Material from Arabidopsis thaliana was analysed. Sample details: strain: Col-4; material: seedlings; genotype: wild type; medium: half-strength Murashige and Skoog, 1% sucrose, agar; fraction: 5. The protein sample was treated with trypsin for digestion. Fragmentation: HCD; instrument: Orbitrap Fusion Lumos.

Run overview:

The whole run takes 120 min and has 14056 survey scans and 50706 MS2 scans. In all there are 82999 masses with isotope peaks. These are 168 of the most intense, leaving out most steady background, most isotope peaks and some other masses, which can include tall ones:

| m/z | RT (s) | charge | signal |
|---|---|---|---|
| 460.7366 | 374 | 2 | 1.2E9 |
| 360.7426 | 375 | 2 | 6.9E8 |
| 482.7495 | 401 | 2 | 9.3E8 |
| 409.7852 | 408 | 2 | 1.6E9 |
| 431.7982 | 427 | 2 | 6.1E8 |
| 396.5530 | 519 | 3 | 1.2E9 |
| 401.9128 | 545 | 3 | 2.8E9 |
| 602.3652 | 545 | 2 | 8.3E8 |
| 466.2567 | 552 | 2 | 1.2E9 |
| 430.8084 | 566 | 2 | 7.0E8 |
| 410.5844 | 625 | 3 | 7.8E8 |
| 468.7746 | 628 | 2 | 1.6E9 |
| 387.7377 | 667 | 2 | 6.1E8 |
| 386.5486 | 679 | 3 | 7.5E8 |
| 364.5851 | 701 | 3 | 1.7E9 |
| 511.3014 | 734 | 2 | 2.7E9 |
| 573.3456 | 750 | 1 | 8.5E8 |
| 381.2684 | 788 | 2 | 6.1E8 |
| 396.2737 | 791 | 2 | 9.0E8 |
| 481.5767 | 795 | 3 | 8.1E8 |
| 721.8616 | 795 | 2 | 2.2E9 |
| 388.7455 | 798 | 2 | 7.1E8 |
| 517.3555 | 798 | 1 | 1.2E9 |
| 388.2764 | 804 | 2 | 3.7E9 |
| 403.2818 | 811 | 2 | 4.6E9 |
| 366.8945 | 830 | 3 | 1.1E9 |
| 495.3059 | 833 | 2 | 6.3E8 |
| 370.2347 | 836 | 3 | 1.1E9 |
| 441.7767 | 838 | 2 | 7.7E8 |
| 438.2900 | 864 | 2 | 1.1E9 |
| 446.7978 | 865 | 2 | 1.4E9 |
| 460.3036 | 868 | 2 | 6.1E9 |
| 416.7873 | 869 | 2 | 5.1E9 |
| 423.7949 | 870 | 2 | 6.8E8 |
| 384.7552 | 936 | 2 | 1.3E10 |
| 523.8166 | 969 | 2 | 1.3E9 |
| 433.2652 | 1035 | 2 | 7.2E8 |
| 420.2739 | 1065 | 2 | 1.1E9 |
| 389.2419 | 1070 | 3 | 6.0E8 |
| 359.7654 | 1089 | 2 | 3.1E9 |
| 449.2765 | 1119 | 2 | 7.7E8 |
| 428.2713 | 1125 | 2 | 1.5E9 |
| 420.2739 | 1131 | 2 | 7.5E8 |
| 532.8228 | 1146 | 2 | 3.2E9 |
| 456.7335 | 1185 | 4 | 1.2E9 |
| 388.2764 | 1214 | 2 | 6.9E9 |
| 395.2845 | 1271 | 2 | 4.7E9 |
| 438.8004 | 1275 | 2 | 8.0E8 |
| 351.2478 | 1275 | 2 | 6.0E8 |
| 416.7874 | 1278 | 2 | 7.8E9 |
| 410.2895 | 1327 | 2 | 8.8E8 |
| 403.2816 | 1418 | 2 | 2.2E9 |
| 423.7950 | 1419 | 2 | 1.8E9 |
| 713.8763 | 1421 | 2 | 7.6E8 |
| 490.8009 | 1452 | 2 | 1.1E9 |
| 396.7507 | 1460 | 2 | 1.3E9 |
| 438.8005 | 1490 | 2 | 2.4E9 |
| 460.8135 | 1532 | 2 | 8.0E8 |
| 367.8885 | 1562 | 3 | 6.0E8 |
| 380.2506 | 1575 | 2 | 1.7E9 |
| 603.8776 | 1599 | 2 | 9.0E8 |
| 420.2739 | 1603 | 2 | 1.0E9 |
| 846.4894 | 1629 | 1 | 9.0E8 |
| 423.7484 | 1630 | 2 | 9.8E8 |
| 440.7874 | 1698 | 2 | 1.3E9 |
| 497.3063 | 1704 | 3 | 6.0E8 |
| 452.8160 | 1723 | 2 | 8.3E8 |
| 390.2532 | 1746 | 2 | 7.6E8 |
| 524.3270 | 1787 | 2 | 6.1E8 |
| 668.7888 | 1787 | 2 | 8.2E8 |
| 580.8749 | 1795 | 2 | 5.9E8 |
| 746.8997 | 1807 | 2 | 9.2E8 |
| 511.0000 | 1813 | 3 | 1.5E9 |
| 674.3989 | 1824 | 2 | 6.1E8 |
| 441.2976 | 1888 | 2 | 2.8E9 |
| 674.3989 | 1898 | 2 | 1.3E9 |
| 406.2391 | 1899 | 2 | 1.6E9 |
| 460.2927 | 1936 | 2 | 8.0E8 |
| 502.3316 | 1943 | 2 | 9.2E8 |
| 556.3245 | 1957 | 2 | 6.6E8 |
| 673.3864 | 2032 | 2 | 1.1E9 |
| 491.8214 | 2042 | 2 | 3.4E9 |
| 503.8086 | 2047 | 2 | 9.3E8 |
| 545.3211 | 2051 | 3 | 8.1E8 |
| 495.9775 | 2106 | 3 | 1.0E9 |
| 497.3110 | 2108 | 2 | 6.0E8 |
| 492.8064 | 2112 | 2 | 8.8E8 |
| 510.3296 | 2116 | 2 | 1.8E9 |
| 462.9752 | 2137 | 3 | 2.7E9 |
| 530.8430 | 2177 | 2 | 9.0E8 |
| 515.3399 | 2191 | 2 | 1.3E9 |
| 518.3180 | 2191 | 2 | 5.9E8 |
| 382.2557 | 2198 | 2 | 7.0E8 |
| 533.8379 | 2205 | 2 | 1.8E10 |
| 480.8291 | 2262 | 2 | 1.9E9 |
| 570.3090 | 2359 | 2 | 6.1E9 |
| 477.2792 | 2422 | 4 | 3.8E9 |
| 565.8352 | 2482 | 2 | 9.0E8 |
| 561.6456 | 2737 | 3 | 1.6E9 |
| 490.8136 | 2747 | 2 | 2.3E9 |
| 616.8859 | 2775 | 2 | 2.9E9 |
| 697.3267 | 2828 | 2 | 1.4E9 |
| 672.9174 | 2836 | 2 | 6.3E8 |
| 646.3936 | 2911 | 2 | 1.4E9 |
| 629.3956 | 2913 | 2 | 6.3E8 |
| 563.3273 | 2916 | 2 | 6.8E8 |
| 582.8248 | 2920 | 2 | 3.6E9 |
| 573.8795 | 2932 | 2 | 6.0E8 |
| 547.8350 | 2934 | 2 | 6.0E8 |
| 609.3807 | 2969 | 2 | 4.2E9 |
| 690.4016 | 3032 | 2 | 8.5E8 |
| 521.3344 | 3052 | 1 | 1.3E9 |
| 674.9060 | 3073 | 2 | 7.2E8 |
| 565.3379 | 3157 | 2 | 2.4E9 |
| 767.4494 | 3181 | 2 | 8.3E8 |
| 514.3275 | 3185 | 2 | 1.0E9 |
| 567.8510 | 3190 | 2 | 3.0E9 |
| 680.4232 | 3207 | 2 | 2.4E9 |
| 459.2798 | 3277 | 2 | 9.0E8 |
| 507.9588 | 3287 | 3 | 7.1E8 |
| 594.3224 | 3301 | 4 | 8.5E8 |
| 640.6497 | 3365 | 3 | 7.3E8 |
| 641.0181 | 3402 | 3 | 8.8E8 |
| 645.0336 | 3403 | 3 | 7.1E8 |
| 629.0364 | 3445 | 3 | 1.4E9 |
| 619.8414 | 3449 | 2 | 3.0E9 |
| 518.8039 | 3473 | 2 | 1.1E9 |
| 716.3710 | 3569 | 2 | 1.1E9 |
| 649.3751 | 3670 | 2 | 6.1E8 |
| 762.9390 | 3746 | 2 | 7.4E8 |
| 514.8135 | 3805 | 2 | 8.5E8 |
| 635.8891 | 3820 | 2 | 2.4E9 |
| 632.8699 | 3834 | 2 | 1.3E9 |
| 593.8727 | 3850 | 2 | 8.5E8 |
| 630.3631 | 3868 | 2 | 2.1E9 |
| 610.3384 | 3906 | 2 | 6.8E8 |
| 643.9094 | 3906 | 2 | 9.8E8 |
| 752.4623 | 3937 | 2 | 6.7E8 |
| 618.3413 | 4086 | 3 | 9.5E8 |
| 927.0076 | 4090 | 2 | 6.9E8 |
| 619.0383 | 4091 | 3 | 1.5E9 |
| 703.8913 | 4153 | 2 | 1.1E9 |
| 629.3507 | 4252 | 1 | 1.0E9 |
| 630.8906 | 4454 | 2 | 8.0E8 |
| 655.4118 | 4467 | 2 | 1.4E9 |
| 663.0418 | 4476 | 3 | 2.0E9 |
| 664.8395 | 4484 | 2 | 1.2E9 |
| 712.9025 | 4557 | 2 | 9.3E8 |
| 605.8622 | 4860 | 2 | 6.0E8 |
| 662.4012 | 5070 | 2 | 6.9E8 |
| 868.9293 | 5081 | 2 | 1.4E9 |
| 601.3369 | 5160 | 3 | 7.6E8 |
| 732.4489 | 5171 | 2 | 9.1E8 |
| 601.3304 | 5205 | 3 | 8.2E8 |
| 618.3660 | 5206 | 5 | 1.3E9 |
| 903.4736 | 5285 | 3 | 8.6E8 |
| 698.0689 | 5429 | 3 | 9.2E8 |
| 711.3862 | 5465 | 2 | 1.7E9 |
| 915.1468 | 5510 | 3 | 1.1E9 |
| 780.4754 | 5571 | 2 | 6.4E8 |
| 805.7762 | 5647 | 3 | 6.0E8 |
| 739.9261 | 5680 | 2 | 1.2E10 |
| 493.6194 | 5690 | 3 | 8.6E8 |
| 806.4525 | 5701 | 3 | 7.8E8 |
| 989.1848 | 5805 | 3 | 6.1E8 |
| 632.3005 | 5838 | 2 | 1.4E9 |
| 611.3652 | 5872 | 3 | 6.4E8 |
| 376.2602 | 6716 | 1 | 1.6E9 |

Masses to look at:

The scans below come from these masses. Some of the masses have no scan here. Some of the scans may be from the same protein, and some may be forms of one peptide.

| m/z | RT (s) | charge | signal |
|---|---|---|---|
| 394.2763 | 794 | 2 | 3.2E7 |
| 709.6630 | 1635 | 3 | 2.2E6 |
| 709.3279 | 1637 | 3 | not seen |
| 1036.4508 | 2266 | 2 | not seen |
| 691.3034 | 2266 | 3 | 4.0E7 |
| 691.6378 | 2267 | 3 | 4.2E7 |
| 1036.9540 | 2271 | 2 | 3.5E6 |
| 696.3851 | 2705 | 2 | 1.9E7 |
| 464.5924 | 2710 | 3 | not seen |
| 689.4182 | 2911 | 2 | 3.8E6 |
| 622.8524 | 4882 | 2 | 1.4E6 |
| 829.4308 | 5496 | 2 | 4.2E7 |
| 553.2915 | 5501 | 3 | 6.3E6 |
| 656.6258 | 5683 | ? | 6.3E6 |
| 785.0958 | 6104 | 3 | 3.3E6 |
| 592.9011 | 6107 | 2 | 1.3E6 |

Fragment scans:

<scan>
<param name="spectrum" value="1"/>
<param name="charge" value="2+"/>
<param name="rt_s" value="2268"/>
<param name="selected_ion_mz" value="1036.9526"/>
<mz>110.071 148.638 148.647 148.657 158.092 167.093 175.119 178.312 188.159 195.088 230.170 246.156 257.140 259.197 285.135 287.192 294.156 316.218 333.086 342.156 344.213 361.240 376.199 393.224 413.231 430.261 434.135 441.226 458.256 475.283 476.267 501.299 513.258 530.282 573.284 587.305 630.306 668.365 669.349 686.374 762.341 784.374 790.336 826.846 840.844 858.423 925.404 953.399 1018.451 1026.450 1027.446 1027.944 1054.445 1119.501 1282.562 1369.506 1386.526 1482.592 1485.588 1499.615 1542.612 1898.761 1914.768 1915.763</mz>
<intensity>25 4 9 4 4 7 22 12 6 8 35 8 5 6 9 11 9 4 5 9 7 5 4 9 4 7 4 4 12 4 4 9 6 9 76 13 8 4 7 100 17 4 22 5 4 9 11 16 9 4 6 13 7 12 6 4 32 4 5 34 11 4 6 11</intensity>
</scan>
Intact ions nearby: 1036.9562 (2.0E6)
Fragment annotation: 110.071 [imm H]; 158.092 [y1-NH3]; 167.093 [internal GH-CO]; 175.119 [y1]; 195.088 [internal GH]; 230.170 [tag ion]; 246.156 [y2]; 257.140 [internal HF-CO]; 259.197 [a1]; 285.135 [internal HF]; 287.192 [b1]; 294.156 [internal VGH]; 316.218 [a2]; 333.086 [internal DGC(+57.02)]; 342.156 [internal GHF]; 344.213 [b2]; 376.199 [y3-NH3]; 393.224 [y3]; 430.261 [a3]; 434.135 [internal TC(+57.02)GD]; 441.226 [b3-NH3]; 458.256 [b3]; 513.258 [y4-NH3]; 530.282 [y4]; 573.284 [b4]; 587.305 [y5]; 630.306 [b5]; 669.349 [y6-NH3]; 686.374 [y6]; 762.341 [a6]; 784.374 [y7-NH3]; 790.336 [b6]; 858.423 [y8]; 925.404 [a7]; 953.399 [b7]; 1018.451 [y9]; 1026.450 [a8]; 1027.446 [precursor-H2O^2]; 1027.944 [precursor-NH3^2]; 1054.445 [b8]; 1119.501 [y10]; 1282.562 [y11]; 1369.506 [b11-NH3]; 1386.526 [b11]; 1482.592 [y13-NH3]; 1485.588 [b12]; 1499.615 [y13]; 1542.612 [b13]
Candidate peptides:
1) (+229.16)-GGNDGC(+57.02)YTC(+57.02)GDVGHFAR selected as M+1 (prob. 99%)
Source protein: Cold shock protein 1 (CSP1, O65639)

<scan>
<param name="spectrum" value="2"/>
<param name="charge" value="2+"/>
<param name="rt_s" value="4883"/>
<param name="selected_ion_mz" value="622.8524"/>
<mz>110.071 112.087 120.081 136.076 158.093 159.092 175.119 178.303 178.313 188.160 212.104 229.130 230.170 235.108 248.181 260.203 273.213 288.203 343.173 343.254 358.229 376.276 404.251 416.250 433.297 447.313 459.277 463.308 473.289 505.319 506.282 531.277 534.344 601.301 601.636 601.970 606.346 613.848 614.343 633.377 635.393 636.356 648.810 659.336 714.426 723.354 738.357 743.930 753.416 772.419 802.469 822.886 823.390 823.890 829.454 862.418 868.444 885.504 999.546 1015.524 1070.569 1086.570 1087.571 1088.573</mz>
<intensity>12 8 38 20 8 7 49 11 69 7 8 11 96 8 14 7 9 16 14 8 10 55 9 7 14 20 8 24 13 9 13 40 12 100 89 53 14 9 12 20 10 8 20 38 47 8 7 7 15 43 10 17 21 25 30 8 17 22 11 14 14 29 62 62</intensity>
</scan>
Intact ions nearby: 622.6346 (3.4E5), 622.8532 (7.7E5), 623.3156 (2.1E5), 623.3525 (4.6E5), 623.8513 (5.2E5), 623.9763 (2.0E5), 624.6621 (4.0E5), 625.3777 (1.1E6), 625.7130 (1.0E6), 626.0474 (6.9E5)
Fragment annotation: 112.087 [imm R-NH3]; 158.093 [y1-NH3]; 159.092 [imm W]; 175.119 [y1]; 229.130 [y2-NH3]; 230.170 [tag ion]; 343.173 [y3-NH3]; 416.250 [b1]; 531.277 [b2]; 613.848 [precursor-H2O^2]; 614.343 [precursor-NH3^2]; 659.336 [b3]; 714.426 [y6]; 772.419 [b4]; 829.454 [y7]; 885.504 [b5]; 999.546 [b6]
Candidate peptides:
1) (+229.16)-WDQLLNAR (prob. 99%)
Source protein: UDP-glycosyltransferase 76C3 (UGT76C3, Q9FI96) (or a close relative)

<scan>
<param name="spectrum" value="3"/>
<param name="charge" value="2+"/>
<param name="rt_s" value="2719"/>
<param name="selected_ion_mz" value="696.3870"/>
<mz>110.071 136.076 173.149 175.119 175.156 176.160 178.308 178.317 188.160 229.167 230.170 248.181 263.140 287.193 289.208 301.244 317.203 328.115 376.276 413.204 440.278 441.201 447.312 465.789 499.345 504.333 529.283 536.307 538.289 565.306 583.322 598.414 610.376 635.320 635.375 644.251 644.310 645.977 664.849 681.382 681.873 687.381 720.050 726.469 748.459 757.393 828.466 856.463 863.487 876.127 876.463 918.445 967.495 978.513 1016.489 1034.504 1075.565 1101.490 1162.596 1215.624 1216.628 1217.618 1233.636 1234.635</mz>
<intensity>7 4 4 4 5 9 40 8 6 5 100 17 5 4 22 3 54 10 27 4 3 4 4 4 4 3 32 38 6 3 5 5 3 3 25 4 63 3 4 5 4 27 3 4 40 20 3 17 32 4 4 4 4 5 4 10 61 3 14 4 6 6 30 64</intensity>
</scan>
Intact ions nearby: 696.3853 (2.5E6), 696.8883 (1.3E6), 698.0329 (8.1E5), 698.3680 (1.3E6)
Fragment annotation: 230.170 [tag ion]; 289.208 [a1]; 317.203 [b1]; 328.115 [internal PDD]; 376.276 [y1]; 441.201 [internal PDDI]; 529.283 [b3]; 536.307 [y2]; 538.289 [y7^2]; 635.375 [y3]; 644.310 [b4]; 687.381 [precursor-H2O^2]; 748.459 [y4]; 757.393 [b5]; 828.466 [a6]; 856.463 [b6]; 863.487 [y5]; 978.513 [y6]; 1016.489 [b7]; 1075.565 [y7]
Candidate peptides:
1) (+229.16)-SPDDIVC(+57.02)K(+229.16) (prob. 99%)
Source protein: MLP-like protein 329 (MLP329, Q9ZVF2)

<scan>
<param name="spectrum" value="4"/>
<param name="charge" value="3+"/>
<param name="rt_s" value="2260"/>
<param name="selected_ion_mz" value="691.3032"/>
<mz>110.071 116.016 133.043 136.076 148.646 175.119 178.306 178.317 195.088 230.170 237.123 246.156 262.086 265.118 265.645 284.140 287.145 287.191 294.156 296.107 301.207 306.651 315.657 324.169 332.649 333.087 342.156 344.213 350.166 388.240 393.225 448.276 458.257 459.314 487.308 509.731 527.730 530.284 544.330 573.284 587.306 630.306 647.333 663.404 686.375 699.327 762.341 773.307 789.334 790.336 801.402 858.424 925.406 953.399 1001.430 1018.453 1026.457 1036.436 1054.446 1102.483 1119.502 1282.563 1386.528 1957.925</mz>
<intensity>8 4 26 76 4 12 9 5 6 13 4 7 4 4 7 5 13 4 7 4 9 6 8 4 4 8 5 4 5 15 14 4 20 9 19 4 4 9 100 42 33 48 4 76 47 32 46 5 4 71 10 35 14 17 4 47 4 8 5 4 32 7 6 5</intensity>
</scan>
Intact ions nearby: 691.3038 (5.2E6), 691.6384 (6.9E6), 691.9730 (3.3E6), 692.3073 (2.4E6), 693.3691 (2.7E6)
Fragment annotation: 110.071 [imm H]; 133.043 [imm C(cam)]; 136.076 [imm Y]; 175.119 [y1]; 195.088 [internal GH]; 230.170 [tag ion]; 237.123 [internal YT-CO]; 246.156 [y2]; 262.086 [internal TC(+57.02)]; 265.118 [internal YT]; 265.645 [y4^2]; 287.191 [b1]; 294.156 [y5^2]; 333.087 [internal DGC(+57.02)]; 342.156 [internal GHF]; 344.213 [b2]; 393.225 [y3]; 458.257 [b3]; 509.731 [y9^2]; 530.284 [y4]; 573.284 [b4]; 587.306 [y5]; 630.306 [b5]; 686.375 [y6]; 762.341 [a6]; 773.307 [b6-NH3]; 790.336 [b6]; 801.402 [y7]; 858.424 [y8]; 925.406 [a7]; 953.399 [b7]; 1001.430 [y9-NH3]; 1018.453 [y9]; 1026.457 [a8]; 1036.436 [b8-H2O]; 1054.446 [b8]; 1102.483 [y10-NH3]; 1119.502 [y10]; 1282.563 [y11]; 1386.528 [b11]
Candidate peptides:
1) (+229.16)-GGNDGC(+57.02)YTC(+57.02)GDVGHFAR (prob. 99%)
Source protein: Cold shock protein 1 (CSP1, O65639)

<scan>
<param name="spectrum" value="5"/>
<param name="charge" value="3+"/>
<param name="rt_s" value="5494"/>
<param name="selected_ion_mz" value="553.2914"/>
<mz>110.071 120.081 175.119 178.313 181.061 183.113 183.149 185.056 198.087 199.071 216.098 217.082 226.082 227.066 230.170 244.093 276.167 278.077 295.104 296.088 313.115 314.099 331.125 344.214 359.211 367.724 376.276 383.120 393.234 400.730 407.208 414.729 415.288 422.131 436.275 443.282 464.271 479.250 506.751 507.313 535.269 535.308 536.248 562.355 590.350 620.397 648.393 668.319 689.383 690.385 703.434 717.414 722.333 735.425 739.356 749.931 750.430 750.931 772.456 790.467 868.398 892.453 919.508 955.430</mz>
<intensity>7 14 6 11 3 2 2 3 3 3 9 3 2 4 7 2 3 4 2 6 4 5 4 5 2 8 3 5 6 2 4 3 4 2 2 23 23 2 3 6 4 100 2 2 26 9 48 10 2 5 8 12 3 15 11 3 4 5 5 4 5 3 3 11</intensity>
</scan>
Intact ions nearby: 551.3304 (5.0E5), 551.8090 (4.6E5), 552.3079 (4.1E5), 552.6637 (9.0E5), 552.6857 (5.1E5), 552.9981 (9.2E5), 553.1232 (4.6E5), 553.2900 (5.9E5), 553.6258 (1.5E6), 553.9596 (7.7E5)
Fragment annotation: 120.081 [imm F]; 175.119 [y1]; 230.170 [tag ion]; 276.167 [y2]; 344.214 [b1]; 407.208 [y3]; 415.288 [a2]; 443.282 [b2]; 562.355 [a3]; 590.350 [b3]; 668.319 [y5]; 703.434 [b4]; 722.333 [y6-NH3]; 739.356 [y6]; 772.456 [b5-H2O]; 790.467 [b5]; 868.398 [y7]; 919.508 [b6]; 955.430 [y8]
Candidate peptides:
1) (+229.16)-NVFLSEANFMTR (prob. 99%)
Source protein: 4-diphosphocytidyl-2-C-methyl-D-erythritol kinase, chloroplastic (ISPE, O81014)

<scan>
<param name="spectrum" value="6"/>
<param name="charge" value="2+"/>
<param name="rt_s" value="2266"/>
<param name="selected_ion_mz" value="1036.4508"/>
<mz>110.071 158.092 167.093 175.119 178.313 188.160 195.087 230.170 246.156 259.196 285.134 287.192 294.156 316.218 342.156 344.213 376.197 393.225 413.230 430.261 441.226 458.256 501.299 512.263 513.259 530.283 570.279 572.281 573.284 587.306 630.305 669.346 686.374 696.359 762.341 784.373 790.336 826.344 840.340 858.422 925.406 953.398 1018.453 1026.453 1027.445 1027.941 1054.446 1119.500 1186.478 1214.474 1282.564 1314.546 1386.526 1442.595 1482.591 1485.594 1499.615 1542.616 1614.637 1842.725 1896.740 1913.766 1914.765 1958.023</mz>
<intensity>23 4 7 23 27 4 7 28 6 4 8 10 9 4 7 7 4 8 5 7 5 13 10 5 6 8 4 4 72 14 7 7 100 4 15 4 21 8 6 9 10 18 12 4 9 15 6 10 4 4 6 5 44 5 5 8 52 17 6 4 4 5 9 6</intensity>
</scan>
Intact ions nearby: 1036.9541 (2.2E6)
The same neutral mass as scan 4, in a different charge state and at about the same time. The peaks in common include that scan's y3, y4, y5, y6, y8, y9, y10 and y11.
Fragment annotation: 110.071 [imm H]; 158.092 [y1-NH3]; 167.093 [internal GH-CO]; 175.119 [y1]; 195.087 [internal GH]; 230.170 [tag ion]; 246.156 [y2]; 259.196 [a1]; 285.134 [internal HF]; 287.192 [b1]; 294.156 [internal VGH]; 316.218 [a2]; 342.156 [internal GHF]; 344.213 [b2]; 376.197 [y3-NH3]; 393.225 [y3]; 430.261 [a3]; 441.226 [b3-NH3]; 458.256 [b3]; 513.259 [y4-NH3]; 530.283 [y4]; 570.279 [y5-NH3]; 573.284 [b4]; 587.306 [y5]; 630.305 [b5]; 669.346 [y6-NH3]; 686.374 [y6]; 762.341 [a6]; 784.373 [y7-NH3]; 790.336 [b6]; 840.340 [b14^2]; 858.422 [y8]; 925.406 [a7]; 953.398 [b7]; 1018.453 [y9]; 1026.453 [a8]; 1027.445 [precursor-H2O^2]; 1027.941 [precursor-NH3^2]; 1054.446 [b8]; 1119.500 [y10]; 1186.478 [a9]; 1214.474 [b9]; 1282.564 [y11]; 1386.526 [b11]; 1442.595 [y12]; 1482.591 [y13-NH3]; 1485.594 [b12]; 1499.615 [y13]; 1542.616 [b13]; 1614.637 [y14]
Candidate peptides:
1) (+229.16)-GGNDGC(+57.02)YTC(+57.02)GDVGHFAR (prob. 99%)
Source protein: Cold shock protein 1 (CSP1, O65639)

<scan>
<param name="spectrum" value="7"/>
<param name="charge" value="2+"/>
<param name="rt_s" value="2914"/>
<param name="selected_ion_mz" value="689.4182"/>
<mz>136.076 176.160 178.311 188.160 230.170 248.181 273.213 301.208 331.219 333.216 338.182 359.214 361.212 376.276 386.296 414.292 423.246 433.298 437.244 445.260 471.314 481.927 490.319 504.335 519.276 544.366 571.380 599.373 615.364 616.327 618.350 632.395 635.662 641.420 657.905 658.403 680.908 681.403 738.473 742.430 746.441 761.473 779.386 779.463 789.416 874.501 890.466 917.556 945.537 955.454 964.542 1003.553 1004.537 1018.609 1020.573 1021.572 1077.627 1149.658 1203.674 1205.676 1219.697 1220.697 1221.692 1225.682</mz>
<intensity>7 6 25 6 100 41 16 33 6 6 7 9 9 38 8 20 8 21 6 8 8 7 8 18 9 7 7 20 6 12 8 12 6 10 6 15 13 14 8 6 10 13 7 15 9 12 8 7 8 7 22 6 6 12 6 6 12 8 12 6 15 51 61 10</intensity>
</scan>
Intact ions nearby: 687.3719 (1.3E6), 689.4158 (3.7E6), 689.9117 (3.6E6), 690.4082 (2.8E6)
Fragment annotation: 230.170 [tag ion]; 273.213 [a1]; 301.208 [b1]; 376.276 [y1]; 386.296 [a2]; 414.292 [b2]; 433.298 [y2]; 471.314 [b3]; 504.335 [y3]; 571.380 [a4]; 599.373 [b4]; 615.364 [y4-NH3]; 632.395 [y4]; 680.908 [precursor-NH3^2]; 746.441 [b5]; 779.463 [y5]; 874.501 [b6]; 945.537 [b7]; 964.542 [y7]; 1077.627 [y8]
Candidate peptides:
1) (+229.16)-AIGQFQAGK(+229.16) (prob. 99%)
Source protein: DNA topoisomerase 1 alpha (TOP1A, P30181) (or a close relative)

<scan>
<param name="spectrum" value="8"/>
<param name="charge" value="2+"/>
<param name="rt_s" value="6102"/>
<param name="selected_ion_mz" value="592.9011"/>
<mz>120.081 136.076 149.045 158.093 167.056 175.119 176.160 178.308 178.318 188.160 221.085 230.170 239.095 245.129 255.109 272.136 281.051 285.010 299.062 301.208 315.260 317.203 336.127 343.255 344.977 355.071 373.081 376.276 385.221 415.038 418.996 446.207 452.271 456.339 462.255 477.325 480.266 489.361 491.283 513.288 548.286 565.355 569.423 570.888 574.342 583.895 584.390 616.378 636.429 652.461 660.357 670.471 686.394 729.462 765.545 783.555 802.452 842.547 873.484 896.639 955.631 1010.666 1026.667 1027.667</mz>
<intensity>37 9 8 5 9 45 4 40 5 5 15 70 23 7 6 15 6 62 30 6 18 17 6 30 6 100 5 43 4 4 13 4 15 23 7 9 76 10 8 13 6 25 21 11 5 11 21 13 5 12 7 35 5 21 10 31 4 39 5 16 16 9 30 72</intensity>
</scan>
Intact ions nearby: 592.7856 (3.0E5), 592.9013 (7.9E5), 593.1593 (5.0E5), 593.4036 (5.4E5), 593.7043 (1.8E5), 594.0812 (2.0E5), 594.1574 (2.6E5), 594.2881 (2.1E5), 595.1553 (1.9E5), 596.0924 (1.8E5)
Fragment annotation: 158.093 [y1-NH3]; 175.119 [y1]; 230.170 [tag ion]; 272.136 [y2-NH3]; 315.260 [a1]; 343.255 [b1]; 385.221 [y3-NH3]; 456.339 [b2]; 569.423 [b3]; 583.895 [precursor-H2O^2]; 584.390 [precursor-NH3^2]; 616.378 [y5]; 652.461 [b4-H2O]; 670.471 [b4]; 729.462 [y6]; 765.545 [b5-H2O]; 783.555 [b5]; 842.547 [y7]; 896.639 [b6]
Candidate peptides:
1) (+229.16)-LLLTLLNR (prob. 99%)
Source protein: UDP-glycosyltransferase 76C3 (UGT76C3, Q9FI96) (or a close relative)

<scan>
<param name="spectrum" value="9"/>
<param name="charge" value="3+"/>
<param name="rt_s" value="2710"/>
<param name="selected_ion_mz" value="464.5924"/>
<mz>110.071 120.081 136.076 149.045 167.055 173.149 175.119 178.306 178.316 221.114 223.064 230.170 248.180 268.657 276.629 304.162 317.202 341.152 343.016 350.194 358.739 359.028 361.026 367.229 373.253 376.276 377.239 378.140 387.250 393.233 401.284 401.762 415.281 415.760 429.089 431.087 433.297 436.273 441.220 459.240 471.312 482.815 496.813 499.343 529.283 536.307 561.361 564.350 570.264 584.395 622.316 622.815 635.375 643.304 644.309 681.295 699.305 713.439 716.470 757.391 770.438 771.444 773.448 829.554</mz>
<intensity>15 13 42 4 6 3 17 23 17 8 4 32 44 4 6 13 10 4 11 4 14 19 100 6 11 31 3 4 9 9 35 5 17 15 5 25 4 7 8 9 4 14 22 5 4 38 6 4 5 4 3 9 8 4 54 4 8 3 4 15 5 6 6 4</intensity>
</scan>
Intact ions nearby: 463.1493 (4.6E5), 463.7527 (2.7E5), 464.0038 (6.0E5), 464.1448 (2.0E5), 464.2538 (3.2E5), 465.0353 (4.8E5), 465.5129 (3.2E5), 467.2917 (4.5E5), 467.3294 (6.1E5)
Same neutral mass as scan 3, in a different charge state and at about the same time. The peaks in common include that scan's b1, b3, b4, b5, y1, y2 and y3.
Fragment annotation: 230.170 [tag ion]; 268.657 [y2^2]; 317.202 [b1]; 376.276 [y1]; 529.283 [b3]; 536.307 [y2]; 635.375 [y3]; 644.309 [b4]; 757.391 [b5]
Candidate peptides:
1) (+229.16)-SPDDIVC(+57.02)K(+229.16) (prob. 98%)
Source protein: MLP-like protein 329 (MLP329, Q9ZVF2)

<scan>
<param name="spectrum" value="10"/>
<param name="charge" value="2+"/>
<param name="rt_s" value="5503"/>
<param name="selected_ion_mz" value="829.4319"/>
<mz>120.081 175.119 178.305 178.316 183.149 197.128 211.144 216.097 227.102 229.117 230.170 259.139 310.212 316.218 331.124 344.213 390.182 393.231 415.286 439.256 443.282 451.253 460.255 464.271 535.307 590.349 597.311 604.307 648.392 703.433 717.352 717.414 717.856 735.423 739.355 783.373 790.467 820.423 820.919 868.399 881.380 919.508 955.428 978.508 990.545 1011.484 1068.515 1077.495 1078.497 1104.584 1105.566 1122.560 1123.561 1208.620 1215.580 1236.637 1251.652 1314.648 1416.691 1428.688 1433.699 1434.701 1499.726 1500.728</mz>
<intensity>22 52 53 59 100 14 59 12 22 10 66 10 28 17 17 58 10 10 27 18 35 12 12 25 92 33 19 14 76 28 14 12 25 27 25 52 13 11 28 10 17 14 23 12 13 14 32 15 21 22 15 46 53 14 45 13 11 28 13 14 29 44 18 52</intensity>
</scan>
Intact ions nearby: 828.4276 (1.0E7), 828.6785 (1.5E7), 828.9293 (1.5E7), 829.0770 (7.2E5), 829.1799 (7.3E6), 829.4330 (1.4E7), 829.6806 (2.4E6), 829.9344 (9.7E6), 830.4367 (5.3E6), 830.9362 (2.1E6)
Same neutral mass as scan 5, in a different charge state and at about the same time. Recurring here: that scan's b3, b4, b5, b6, y1, y6, y7 and y8.
Fragment annotation: 120.081 [imm F]; 175.119 [y1]; 230.170 [tag ion]; 259.139 [y2-NH3]; 316.218 [a1]; 344.213 [b1]; 390.182 [y3-NH3]; 415.286 [a2]; 443.282 [b2]; 590.349 [b3]; 703.433 [b4]; 739.355 [y6]; 790.467 [b5]; 820.423 [precursor-H2O^2]; 820.919 [precursor-NH3^2]; 868.399 [y7]; 919.508 [b6]; 955.428 [y8]; 990.545 [b7]; 1068.515 [y9]; 1104.584 [b8]; 1215.580 [y10]; 1251.652 [b9]; 1314.648 [y11]
Candidate peptides:
1) (+229.16)-NVFLSEANFMTR (prob. 99%)
Source protein: 4-diphosphocytidyl-2-C-methyl-D-erythritol kinase, chloroplastic (ISPE, O81014)

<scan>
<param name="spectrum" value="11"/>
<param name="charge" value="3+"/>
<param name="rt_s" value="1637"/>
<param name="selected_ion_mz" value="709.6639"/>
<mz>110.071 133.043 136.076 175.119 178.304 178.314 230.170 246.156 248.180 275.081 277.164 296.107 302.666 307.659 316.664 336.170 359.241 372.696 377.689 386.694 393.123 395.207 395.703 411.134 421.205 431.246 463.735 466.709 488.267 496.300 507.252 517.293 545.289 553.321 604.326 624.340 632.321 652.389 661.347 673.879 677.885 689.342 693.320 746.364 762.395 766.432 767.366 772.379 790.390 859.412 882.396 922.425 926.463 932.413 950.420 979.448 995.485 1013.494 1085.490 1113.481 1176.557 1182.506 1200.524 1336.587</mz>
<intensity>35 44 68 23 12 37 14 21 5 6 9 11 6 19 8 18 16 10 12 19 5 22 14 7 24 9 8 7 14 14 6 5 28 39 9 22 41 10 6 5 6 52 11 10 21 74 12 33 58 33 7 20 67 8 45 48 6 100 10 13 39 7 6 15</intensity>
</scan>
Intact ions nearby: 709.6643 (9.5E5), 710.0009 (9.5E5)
Fragment annotation: 110.071 [imm H]; 133.043 [imm C(cam)]; 136.076 [imm Y]; 175.119 [y1]; 230.170 [tag ion]; 246.156 [y2]; 275.081 [internal C(+57.02)GG]; 277.164 [y5^2]; 359.241 [y3]; 393.123 [internal C(+57.02)YS-H2O]; 411.134 [internal C(+57.02)YS]; 431.246 [b3]; 463.735 [y9^2]; 488.267 [b4]; 496.300 [y4]; 507.252 [y10^2]; 517.293 [a5]; 545.289 [b5]; 553.321 [y5]; 604.326 [a6]; 632.321 [b6]; 652.389 [y6]; 661.347 [a7]; 689.342 [b7]; 762.395 [a8]; 766.432 [y8]; 772.379 [b8-H2O]; 790.390 [b8]; 922.425 [a9]; 926.463 [y9]; 932.413 [b9-H2O]; 950.420 [b9]; 995.485 [y10-H2O]; 1013.494 [y10]; 1085.490 [a10]; 1113.481 [b10]; 1176.557 [y11]; 1182.506 [b11-H2O]; 1200.524 [b11]; 1336.587 [y12]
Candidate peptides:
1) (+229.16)-SGGGGSGTC(+57.02)YSC(+57.02)GGVGHIAR selected as M+1 (prob. 99%)
Source protein: Cold shock protein 1 (CSP1, O65639)

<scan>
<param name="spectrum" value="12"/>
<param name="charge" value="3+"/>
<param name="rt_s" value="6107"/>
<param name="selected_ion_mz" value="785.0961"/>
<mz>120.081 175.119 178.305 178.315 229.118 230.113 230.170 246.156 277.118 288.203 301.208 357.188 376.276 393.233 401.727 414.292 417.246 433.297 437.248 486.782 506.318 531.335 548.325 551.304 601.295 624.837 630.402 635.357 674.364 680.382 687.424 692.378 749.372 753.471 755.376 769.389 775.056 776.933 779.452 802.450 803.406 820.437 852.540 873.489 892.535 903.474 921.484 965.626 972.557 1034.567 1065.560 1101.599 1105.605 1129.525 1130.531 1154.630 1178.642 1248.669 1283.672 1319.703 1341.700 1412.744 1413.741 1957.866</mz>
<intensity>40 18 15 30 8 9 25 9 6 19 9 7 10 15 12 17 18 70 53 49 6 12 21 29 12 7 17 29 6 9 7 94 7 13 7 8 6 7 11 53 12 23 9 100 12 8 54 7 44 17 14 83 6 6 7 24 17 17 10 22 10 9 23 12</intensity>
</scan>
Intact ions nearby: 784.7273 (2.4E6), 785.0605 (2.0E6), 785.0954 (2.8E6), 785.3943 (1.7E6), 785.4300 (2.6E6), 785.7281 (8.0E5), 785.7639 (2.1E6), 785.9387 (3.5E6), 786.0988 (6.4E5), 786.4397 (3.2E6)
Fragment annotation: 120.081 [imm F]; 229.118 [internal VE]; 230.113 [internal TQ]; 230.170 [tag ion]; 277.118 [internal EF]; 376.276 [y1]; 433.297 [y2]; 531.335 [b3]; 548.325 [y3]; 630.402 [b4]; 635.357 [y4]; 674.364 [y5-H2O]; 687.424 [b5]; 692.378 [y5]; 802.450 [b6]; 803.406 [y6-NH3]; 820.437 [y6]; 873.489 [b7]; 903.474 [y7-H2O]; 921.484 [y7]; 972.557 [b8]; 1034.567 [y8]; 1101.599 [b9]; 1105.605 [y9]; 1248.669 [b10]; 1319.703 [b11]
Candidate peptides:
1) (+229.16)-SLTVGDAVEFAITQGSDGK(+229.16) (prob. 99%)
Source protein: Cold shock protein 1 (CSP1, O65639)
Probably co-isolated: (+229.16)-YLSSVLFDELR/2 at m/z 785.94, with 175.119 [y1]; 288.203 [y2]; 417.246 [y3]; 506.318 [b2]; 680.382 [b4]; 779.452 [b5]; 892.535 [b6]; 1065.560 [y9]; 1154.630 [b8]; 1178.642 [y10]; 1283.672 [b9]

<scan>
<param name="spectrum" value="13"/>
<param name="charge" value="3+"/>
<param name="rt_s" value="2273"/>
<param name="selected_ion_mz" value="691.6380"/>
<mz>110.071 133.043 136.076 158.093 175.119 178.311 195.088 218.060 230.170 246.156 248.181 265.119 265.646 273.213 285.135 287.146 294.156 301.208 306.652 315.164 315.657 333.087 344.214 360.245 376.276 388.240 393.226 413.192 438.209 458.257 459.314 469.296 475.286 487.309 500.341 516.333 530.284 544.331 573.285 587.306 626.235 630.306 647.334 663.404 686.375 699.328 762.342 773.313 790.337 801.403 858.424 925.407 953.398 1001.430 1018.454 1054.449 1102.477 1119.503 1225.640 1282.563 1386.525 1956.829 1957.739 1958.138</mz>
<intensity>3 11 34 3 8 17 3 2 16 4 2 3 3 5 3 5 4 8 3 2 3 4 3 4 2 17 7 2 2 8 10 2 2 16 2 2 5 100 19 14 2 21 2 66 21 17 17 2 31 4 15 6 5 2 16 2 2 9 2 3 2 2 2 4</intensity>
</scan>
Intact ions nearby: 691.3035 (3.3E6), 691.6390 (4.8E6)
Fragment annotation: 110.071 [imm H]; 133.043 [imm C(cam)]; 136.076 [imm Y]; 158.093 [y1-NH3]; 175.119 [y1]; 195.088 [internal GH]; 218.060 [internal GC(+57.02)]; 230.170 [tag ion]; 246.156 [y2]; 265.119 [internal YT]; 265.646 [y4^2]; 285.135 [internal HF]; 294.156 [y5^2]; 333.087 [internal DGC(+57.02)]; 344.214 [b2]; 393.226 [y3]; 413.192 [internal GHFA]; 458.257 [b3]; 530.284 [y4]; 573.285 [b4]; 587.306 [y5]; 630.306 [b5]; 686.375 [y6]; 762.342 [a6]; 773.313 [b6-NH3]; 790.337 [b6]; 801.403 [y7]; 858.424 [y8]; 925.407 [a7]; 953.398 [b7]; 1001.430 [y9-NH3]; 1018.454 [y9]; 1054.449 [b8]; 1102.477 [y10-NH3]; 1119.503 [y10]; 1282.563 [y11]; 1386.525 [b11]
Candidate peptides:
1) (+229.16)-GGNDGC(+57.02)YTC(+57.02)GDVGHFAR selected as M+1 (prob. 99%)
Source protein: Cold shock protein 1 (CSP1, O65639)

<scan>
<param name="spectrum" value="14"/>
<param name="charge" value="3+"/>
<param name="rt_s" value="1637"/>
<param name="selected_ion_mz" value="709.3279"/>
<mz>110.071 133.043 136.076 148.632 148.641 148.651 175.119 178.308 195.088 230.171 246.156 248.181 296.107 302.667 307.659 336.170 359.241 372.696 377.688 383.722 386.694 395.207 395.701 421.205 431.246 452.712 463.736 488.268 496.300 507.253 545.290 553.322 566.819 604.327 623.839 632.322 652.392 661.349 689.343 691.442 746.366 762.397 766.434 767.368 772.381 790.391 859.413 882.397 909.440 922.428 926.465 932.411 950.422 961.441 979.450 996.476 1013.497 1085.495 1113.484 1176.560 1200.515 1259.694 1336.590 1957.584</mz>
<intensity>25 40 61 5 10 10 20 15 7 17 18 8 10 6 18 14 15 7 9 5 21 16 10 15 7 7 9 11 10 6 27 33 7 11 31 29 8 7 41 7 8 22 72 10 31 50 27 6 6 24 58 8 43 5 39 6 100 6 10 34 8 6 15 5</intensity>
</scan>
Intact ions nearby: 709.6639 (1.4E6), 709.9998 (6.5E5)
Fragment annotation: 110.071 [imm H]; 133.043 [imm C(cam)]; 136.076 [imm Y]; 175.119 [y1]; 195.088 [internal GH]; 230.171 [tag ion]; 246.156 [y2]; 359.241 [y3]; 383.722 [y8^2]; 431.246 [b3]; 463.736 [y9^2]; 488.268 [b4]; 496.300 [y4]; 507.253 [y10^2]; 545.290 [b5]; 553.322 [y5]; 604.327 [a6]; 632.322 [b6]; 652.392 [y6]; 661.349 [a7]; 689.343 [b7]; 762.397 [a8]; 766.434 [y8]; 772.381 [b8-H2O]; 790.391 [b8]; 909.440 [y9-NH3]; 922.428 [a9]; 926.465 [y9]; 932.411 [b9-H2O]; 950.422 [b9]; 996.476 [y10-NH3]; 1013.497 [y10]; 1085.495 [a10]; 1113.484 [b10]; 1176.560 [y11]; 1200.515 [b11]; 1336.590 [y12]
Candidate peptides:
1) (+229.16)-SGGGGSGTC(+57.02)YSC(+57.02)GGVGHIAR (prob. 99%)
Source protein: Cold shock protein 1 (CSP1, O65639)

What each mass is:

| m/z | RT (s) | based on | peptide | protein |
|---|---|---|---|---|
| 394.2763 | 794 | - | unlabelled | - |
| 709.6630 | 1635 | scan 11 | (+229.16)-SGGGGSGTC(+57.02)YSC(+57.02)GGVGHIAR selected as M+1 | CSP1 |
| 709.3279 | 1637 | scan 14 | (+229.16)-SGGGGSGTC(+57.02)YSC(+57.02)GGVGHIAR | CSP1 |
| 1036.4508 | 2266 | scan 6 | (+229.16)-GGNDGC(+57.02)YTC(+57.02)GDVGHFAR | CSP1 |
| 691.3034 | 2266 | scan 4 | (+229.16)-GGNDGC(+57.02)YTC(+57.02)GDVGHFAR | CSP1 |
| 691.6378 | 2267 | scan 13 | (+229.16)-GGNDGC(+57.02)YTC(+57.02)GDVGHFAR selected as M+1 | CSP1 |
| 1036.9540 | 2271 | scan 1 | (+229.16)-GGNDGC(+57.02)YTC(+57.02)GDVGHFAR selected as M+1 | CSP1 |
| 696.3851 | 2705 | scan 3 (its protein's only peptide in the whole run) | (+229.16)-SPDDIVC(+57.02)K(+229.16) | MLP329 (rests on one peptide) |
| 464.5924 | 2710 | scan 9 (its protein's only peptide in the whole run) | (+229.16)-SPDDIVC(+57.02)K(+229.16) | MLP329 (rests on one peptide) |
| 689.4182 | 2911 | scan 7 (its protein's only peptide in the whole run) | (+229.16)-AIGQFQAGK(+229.16) | TOP1A (or a close relative) (rests on one peptide) |
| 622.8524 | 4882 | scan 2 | (+229.16)-WDQLLNAR | UGT76C3 (or a close relative) |
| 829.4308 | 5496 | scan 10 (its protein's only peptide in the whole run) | (+229.16)-NVFLSEANFMTR | ISPE (rests on one peptide) |
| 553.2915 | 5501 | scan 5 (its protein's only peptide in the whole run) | (+229.16)-NVFLSEANFMTR | ISPE (rests on one peptide) |
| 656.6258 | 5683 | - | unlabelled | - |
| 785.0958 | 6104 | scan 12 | (+229.16)-SLTVGDAVEFAITQGSDGK(+229.16) | CSP1 |
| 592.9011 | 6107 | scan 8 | (+229.16)-LLLTLLNR | UGT76C3 (or a close relative) |

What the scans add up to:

- Scans 1, 4, 6, 11, 12, 13 and 14: 3 peptides of Cold shock protein 1 (CSP1, O65639). These scans cover residues 50-68, 195-211 and 224-243 of its 299 residues.
- Scans 2 and 8: 2 peptides of UDP-glycosyltransferase 76C3 (UGT76C3, Q9FI96). These scans cover residues 76-83 and 371-378 of its 450 residues. Each could also come from a close relative.